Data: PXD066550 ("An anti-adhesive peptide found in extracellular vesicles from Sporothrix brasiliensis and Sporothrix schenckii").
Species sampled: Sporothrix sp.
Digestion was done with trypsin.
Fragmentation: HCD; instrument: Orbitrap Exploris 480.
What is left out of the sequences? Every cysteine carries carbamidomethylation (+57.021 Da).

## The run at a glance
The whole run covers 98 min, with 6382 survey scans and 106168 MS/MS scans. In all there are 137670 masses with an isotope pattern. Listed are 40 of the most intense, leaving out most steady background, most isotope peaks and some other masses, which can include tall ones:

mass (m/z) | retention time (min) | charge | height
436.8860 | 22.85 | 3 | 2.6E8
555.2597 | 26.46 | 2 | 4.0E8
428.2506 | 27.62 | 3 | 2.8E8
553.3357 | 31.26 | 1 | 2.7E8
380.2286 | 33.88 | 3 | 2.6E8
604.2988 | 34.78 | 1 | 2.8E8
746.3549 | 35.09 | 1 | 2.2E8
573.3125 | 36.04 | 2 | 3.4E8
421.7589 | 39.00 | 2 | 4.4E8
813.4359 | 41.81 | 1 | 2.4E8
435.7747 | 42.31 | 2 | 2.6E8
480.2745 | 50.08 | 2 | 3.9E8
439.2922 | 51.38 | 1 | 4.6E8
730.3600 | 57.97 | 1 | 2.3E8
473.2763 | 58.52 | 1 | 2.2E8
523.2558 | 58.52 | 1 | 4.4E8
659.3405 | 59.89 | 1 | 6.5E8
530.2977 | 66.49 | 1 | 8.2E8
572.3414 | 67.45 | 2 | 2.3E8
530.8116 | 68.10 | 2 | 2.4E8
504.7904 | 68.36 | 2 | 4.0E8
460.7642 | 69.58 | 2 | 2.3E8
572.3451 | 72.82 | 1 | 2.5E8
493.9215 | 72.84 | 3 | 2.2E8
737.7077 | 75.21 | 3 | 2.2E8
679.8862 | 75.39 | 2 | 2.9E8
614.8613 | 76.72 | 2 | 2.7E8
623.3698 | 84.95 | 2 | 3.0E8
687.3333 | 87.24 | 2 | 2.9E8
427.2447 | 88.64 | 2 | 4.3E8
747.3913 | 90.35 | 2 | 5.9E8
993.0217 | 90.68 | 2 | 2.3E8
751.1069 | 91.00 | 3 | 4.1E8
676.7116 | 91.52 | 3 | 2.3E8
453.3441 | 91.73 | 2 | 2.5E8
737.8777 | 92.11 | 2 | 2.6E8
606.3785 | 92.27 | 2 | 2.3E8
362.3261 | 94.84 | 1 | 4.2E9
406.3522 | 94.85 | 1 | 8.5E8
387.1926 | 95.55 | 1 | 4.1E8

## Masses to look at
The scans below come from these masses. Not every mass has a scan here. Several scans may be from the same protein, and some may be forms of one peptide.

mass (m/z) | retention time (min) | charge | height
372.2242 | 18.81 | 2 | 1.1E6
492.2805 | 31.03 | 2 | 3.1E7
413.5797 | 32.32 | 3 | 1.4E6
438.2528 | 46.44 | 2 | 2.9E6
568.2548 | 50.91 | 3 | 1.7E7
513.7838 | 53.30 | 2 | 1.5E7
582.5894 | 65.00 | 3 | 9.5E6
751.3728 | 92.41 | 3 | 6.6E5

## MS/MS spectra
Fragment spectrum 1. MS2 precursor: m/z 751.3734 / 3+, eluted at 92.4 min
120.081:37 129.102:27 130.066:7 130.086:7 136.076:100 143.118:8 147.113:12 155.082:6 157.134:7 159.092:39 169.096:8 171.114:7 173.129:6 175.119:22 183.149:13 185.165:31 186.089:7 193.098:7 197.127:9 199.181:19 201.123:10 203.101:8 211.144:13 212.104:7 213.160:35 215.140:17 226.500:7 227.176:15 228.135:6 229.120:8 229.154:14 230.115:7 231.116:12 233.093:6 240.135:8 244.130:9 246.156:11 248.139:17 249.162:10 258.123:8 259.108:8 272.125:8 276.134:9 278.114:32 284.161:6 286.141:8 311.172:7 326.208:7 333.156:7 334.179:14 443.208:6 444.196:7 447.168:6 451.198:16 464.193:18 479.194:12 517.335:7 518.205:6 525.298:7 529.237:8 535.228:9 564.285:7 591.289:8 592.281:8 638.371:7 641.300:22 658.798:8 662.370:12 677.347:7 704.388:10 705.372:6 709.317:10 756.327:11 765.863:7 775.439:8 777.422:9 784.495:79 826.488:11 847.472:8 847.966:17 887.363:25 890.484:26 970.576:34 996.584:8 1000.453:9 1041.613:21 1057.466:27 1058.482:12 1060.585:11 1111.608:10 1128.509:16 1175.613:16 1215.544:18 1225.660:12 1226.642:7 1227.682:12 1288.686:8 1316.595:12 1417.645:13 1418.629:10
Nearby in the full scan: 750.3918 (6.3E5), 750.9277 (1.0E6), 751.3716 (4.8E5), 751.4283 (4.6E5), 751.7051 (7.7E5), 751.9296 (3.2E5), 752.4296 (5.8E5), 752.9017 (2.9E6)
Peptide call: QFGYIILTTSAGIMDHEEAR (near certain, 99%)
From: 40S ribosomal protein S22 (RPS22, A0ABP0AQF4, Sporothrix eucalyptigena)
Peak assignments: y1 = 175.119, y2 = 246.156, y5 = 641.300, y6 = 756.327, y7 = 887.363, y8 = 1000.453, y9 = 1057.466, y9 2+ = 529.237, y10 = 1128.509, y11 = 1215.544, y12 = 1316.595, y12 2+ = 658.798, y13 = 1417.645, y13 2+ = 709.317, y14 2+ = 765.863, b2 = 276.134, b3 = 333.156, b2-H2O = 258.123, b2-NH3 = 259.108, b4-NH3 = 479.194, b5-H2O = 591.289, b5-NH3 = 592.281, a2 = 248.139, int. GYI = 334.179, imm F = 120.081, imm Y = 136.076

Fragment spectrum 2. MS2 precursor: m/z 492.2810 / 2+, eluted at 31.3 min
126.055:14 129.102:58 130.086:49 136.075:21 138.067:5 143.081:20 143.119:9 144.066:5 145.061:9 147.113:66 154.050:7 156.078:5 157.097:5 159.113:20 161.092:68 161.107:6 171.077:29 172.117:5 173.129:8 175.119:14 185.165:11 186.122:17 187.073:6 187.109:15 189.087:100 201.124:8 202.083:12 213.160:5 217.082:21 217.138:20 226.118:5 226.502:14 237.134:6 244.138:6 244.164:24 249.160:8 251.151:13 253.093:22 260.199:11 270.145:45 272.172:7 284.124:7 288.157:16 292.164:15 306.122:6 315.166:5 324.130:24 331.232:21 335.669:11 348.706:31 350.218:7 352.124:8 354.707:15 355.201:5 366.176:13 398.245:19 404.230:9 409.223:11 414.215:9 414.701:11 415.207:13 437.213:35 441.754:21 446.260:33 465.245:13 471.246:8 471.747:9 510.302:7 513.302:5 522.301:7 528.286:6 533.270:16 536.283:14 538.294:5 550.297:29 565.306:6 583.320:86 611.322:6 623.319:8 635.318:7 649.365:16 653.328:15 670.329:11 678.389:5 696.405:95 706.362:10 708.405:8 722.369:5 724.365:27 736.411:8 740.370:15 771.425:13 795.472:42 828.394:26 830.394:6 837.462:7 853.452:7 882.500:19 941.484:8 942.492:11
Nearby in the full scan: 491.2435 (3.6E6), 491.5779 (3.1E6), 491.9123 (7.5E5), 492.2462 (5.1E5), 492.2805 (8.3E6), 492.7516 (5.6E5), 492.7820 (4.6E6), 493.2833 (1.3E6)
Peptide call: TSVLHDALK (near certain, 99%)
From: 40S ribosomal protein S22 (RPS22, A0ABP0AQF4, Sporothrix eucalyptigena)
Peak assignments: y1 = 147.113, y2 = 260.199, y3 = 331.232, y4 = 446.260, y5 = 583.320, y5 2+ = 292.164, y6 = 696.405, y6 2+ = 348.706, y7 = 795.472, y7 2+ = 398.245, y8 = 882.500, y8 2+ = 441.754, b2 = 189.087, b3 = 288.157, b5 = 538.294, b6 = 653.328, b7 = 724.365, b8 = 837.462, y1-H2O = 129.102, y1-NH3 = 130.086, y5-H2O = 565.306, y6-H2O = 678.389, b2-H2O = 171.077, b3-H2O = 270.145, b6-H2O = 635.318, b7-H2O = 706.362, a2 = 161.092, a5 = 510.302, int. SV-CO = 159.113, int. VL-CO = 185.165, int. DA = 187.073, int. SV = 187.109, int. VL = 213.160, int. LH = 251.151, int. HD = 253.093, int. HDA = 324.130, int. VLH = 350.218, int. LHD = 366.176, int. LHDA = 437.213, int. VLHD = 465.245

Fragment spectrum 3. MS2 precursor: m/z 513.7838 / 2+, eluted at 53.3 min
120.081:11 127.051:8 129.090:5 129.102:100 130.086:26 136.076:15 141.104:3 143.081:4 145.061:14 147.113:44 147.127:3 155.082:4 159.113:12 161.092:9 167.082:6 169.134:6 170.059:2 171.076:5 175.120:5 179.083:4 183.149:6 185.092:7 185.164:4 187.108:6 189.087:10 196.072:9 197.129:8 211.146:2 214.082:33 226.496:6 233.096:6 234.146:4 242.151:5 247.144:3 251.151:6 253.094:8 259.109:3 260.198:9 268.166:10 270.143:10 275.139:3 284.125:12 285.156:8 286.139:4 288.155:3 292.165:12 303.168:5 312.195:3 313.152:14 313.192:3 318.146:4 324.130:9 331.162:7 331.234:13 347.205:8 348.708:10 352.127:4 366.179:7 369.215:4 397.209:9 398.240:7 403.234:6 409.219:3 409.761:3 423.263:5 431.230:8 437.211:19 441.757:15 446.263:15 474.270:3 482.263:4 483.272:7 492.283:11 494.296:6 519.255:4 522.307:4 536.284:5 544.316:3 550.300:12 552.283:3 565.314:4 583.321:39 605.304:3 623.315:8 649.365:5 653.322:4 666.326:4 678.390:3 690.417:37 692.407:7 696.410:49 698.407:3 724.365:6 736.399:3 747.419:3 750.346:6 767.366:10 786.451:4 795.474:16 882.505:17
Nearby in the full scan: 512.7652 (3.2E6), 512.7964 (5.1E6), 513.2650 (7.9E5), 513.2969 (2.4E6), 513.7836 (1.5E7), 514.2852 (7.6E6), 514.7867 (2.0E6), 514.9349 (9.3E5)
Against scan 2, the neutral mass is about 43.01 Da heavier. The peaks in common include scan 2's y5, y5 2+, y6, y6 2+, y7, y7 2+, y8 and y8 2+. Moved by the same mass: scan 2's b3 to 331.162, b7 to 767.366.
Peptide call: (carb)-TSVLHDALK (very likely, 90%)
From: 40S ribosomal protein S22 (RPS22, A0ABP0AQF4, Sporothrix eucalyptigena)
Peak assignments: y1 = 147.113, y2 = 260.198, y3 = 331.234, y4 = 446.263, y5 = 583.321, y5 2+ = 292.165, y6 = 696.410, y6 2+ = 348.708, y7 = 795.474, y7 2+ = 398.240, y8 = 882.505, y8 2+ = 441.757, b1 = 145.061, b3 = 331.162, b7 = 767.366, y1-H2O = 129.102, y1-NH3 = 130.086, y5-H2O = 565.314, y6-H2O = 678.390, b2-H2O = 214.082, b3-H2O = 313.152, a3 = 303.168, int. HDA = 324.130, int. LHD = 366.179

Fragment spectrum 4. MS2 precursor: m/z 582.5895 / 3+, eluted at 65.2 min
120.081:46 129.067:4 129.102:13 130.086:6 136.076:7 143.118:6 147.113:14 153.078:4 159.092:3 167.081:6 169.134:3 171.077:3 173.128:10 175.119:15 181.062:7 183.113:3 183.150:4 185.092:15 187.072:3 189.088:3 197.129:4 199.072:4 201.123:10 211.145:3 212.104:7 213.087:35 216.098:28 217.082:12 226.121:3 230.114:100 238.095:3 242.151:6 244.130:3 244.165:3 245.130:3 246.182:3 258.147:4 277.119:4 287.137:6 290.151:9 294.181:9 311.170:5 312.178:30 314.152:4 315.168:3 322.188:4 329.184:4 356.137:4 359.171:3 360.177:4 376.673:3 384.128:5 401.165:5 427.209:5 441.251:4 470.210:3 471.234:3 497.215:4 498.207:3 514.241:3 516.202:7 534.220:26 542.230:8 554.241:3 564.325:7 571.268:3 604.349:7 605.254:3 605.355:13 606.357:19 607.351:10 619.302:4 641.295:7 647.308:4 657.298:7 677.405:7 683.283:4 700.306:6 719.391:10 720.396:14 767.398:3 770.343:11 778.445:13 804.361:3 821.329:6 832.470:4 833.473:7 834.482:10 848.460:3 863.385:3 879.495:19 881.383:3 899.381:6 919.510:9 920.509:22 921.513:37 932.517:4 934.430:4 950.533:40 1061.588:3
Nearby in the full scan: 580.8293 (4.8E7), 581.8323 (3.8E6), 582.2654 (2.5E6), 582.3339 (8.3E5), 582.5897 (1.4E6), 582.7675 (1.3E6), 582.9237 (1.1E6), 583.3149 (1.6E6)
Peptide call: (carb)-HGYIGEFEEVDDHR (toss-up, 60%)
From: 40S ribosomal protein S22 (RPS22, A0ABP0AQF4, Sporothrix eucalyptigena), if the peptide is right
Peak assignments: y1 = 175.119, y2 = 312.178, y3 = 427.209, y4 = 542.230, y5 = 641.295, y6 = 770.343, y7 = 899.381, b2 = 238.095, b4 = 514.241, b5 = 571.268, b6 = 700.306, y6-H2O 2+ = 376.673, y7-H2O = 881.383, a1 = 153.078, imm F = 120.081, imm Y = 136.076

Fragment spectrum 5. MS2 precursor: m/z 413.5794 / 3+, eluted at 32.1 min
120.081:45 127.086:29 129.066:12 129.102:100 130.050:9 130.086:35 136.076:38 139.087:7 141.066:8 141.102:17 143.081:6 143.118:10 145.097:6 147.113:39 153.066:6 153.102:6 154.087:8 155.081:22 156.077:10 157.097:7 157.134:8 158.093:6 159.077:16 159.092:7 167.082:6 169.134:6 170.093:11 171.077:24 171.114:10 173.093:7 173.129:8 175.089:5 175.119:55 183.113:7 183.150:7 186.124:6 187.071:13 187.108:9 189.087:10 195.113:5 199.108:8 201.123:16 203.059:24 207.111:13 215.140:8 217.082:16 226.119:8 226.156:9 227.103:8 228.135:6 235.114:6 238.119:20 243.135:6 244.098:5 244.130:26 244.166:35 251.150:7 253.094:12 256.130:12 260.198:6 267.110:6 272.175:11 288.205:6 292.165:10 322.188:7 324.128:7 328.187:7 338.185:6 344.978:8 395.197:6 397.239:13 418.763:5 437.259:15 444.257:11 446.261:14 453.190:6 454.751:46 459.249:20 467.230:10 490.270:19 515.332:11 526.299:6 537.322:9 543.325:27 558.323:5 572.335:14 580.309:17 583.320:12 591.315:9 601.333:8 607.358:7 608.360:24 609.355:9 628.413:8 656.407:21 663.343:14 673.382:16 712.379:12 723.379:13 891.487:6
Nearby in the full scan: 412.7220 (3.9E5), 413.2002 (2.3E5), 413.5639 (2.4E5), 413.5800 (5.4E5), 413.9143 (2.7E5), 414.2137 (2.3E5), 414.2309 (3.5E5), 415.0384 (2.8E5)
Compared with scan 2, this peptide measures about 255.17 Da heavier. Recurring here: scan 2's y1, y2, y4, y5 and y5 2+. Shifted by that mass: scan 2's b2 to 444.257 (b4 here), b3 to 543.325 (b5 here).
Peptide call: VRTSVLHDALK (near certain, 98%)
From: 40S ribosomal protein S22 (RPS22, A0ABP0AQF4, Sporothrix eucalyptigena)
Peak assignments: y1 = 147.113, y2 = 260.198, y4 = 446.261, y5 = 583.320, y5 2+ = 292.165, b4 = 444.257, b5 = 543.325, b6 = 656.407, b7 2+ = 397.239, b8 2+ = 454.751, b9 2+ = 490.270, y1-H2O = 129.102, y1-NH3 = 130.086, b2-NH3 2+ = 120.081, b5-NH3 = 526.299, a5 = 515.332, a6 = 628.413, int. HDA = 324.128

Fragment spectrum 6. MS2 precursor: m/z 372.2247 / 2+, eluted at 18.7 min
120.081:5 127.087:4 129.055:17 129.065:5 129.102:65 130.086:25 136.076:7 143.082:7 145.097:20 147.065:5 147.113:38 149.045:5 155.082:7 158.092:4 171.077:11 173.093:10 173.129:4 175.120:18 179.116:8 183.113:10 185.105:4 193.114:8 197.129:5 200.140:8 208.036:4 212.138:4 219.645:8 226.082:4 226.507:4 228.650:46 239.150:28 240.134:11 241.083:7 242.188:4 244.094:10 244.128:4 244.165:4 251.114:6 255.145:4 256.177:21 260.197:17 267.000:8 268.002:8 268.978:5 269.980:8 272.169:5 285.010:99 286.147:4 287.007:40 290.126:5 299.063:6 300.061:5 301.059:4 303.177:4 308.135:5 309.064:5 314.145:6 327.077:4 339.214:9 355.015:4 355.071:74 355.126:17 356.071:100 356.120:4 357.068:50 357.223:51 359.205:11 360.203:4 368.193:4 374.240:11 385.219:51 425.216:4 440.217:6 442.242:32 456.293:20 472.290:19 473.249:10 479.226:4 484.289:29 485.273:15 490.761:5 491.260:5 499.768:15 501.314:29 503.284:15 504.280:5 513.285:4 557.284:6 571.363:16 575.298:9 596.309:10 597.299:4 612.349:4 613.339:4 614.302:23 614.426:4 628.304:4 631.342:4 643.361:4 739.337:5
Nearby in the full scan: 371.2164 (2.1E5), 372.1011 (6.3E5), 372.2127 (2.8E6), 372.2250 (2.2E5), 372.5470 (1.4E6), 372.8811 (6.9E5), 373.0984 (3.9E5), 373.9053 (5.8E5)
Peptide call: TAVISPR (likely, 70%)
From: 40S ribosomal protein S22 (RPS22, A0ABP0AQF4, Sporothrix eucalyptigena), if the peptide is right
Peak assignments: y1 = 175.120, y2 = 272.169, y3 = 359.205, y4 = 472.290, y5 = 571.363, b2 = 173.093, y1-NH3 = 158.092, y2-NH3 = 255.145, b2-H2O = 155.082, a2 = 145.097, a3 = 244.165

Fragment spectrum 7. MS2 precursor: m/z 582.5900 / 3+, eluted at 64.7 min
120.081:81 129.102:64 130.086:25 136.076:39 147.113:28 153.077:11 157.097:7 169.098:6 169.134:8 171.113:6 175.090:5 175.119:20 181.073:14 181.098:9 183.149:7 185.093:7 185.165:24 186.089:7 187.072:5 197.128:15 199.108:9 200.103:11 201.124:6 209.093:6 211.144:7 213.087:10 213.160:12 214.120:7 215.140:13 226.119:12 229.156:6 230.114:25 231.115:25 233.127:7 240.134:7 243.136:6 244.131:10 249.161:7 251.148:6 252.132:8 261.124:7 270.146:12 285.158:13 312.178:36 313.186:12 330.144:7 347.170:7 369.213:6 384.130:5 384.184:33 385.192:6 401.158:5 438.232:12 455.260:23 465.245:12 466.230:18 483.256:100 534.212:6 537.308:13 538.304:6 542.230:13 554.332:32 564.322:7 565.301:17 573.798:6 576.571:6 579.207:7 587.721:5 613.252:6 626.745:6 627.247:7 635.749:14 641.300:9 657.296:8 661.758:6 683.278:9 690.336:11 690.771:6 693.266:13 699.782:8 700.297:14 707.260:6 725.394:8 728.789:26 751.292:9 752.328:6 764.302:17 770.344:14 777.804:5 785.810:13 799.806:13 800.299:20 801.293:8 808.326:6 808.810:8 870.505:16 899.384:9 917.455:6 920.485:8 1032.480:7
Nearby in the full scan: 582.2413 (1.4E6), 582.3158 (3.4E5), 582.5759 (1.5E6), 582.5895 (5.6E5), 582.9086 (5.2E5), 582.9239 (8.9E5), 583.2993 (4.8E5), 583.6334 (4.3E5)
Peptide call: (carb)-HGYIGEFEEVDDHR (likely, 75%)
From: 40S ribosomal protein S22 (RPS22, A0ABP0AQF4, Sporothrix eucalyptigena), if the peptide is right
Peak assignments: y1 = 175.119, y2 = 312.178, y4 = 542.230, y5 = 641.300, y6 = 770.344, y7 = 899.384, b1 = 181.073, b3 = 401.158, b6 = 700.297, y6-H2O = 752.328, a1 = 153.077, imm F = 120.081, imm Y = 136.076

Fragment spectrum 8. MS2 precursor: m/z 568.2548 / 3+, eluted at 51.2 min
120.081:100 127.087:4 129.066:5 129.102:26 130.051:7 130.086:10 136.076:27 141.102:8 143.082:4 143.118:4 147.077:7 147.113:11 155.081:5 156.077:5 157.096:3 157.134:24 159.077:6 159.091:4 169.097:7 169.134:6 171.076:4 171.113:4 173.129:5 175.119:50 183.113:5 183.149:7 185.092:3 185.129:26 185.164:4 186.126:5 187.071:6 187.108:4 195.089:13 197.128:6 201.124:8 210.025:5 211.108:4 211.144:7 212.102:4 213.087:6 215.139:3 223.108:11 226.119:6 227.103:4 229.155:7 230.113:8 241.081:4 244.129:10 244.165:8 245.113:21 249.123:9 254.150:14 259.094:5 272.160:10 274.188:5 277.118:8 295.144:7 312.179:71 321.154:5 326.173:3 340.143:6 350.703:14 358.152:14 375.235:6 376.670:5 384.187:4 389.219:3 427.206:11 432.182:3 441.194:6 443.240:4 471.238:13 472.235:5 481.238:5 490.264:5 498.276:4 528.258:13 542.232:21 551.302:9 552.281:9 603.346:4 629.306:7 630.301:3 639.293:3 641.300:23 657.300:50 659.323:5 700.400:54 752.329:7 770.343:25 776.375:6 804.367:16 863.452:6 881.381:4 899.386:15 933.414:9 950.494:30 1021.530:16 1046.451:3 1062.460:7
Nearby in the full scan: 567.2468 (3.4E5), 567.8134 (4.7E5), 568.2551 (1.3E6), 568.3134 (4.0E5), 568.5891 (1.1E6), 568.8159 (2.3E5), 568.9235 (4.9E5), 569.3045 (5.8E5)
Peptide call: HGYIGEFEEVDDHR (near certain, 99%)
From: 40S ribosomal protein S22 (RPS22, A0ABP0AQF4, Sporothrix eucalyptigena)
Peak assignments: y1 = 175.119, y2 = 312.179, y3 = 427.206, y4 = 542.232, y5 = 641.300, y5 2+ = 321.154, y6 = 770.343, y7 = 899.386, y8 = 1046.451, b2 = 195.089, b3 = 358.152, b4 = 471.238, b5 = 528.258, b6 = 657.300, b7 = 804.367, b8 = 933.414, b9 = 1062.460, y6-H2O = 752.329, y6-H2O 2+ = 376.670, y7-H2O = 881.381, y7-H2O 2+ = 441.194, b3-H2O = 340.143, b6-H2O = 639.293, a4 = 443.240, a6 = 629.306, a7 = 776.375, int. IG-CO = 143.118, int. GE-CO = 159.077, int. IG = 171.113, int. GE = 187.071, int. EE-H2O = 241.081, int. EF-CO = 249.123, int. EE = 259.094, int. EF = 277.118, imm F = 120.081, imm Y = 136.076

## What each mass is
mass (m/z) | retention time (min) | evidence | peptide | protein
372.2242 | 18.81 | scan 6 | TAVISPR (uncertain) | RPS22, if the peptide is right
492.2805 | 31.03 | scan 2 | TSVLHDALK | RPS22
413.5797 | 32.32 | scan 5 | VRTSVLHDALK | RPS22
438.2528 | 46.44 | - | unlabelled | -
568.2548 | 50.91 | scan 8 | HGYIGEFEEVDDHR | RPS22
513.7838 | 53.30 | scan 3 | (carb)-TSVLHDALK | RPS22
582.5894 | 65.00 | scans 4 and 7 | (carb)-HGYIGEFEEVDDHR (uncertain) | RPS22, if the peptide is right
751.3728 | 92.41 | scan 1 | QFGYIILTTSAGIMDHEEAR | RPS22

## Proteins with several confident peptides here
- Scans 1, 2, 3, 5 and 8: 4 peptides of 40S ribosomal protein S22 (RPS22, A0ABP0AQF4, Sporothrix eucalyptigena). These scans cover residues 2-12, 44-57 and 98-117 of its 130 residues. Scans 4, 6 and 7 may belong here too.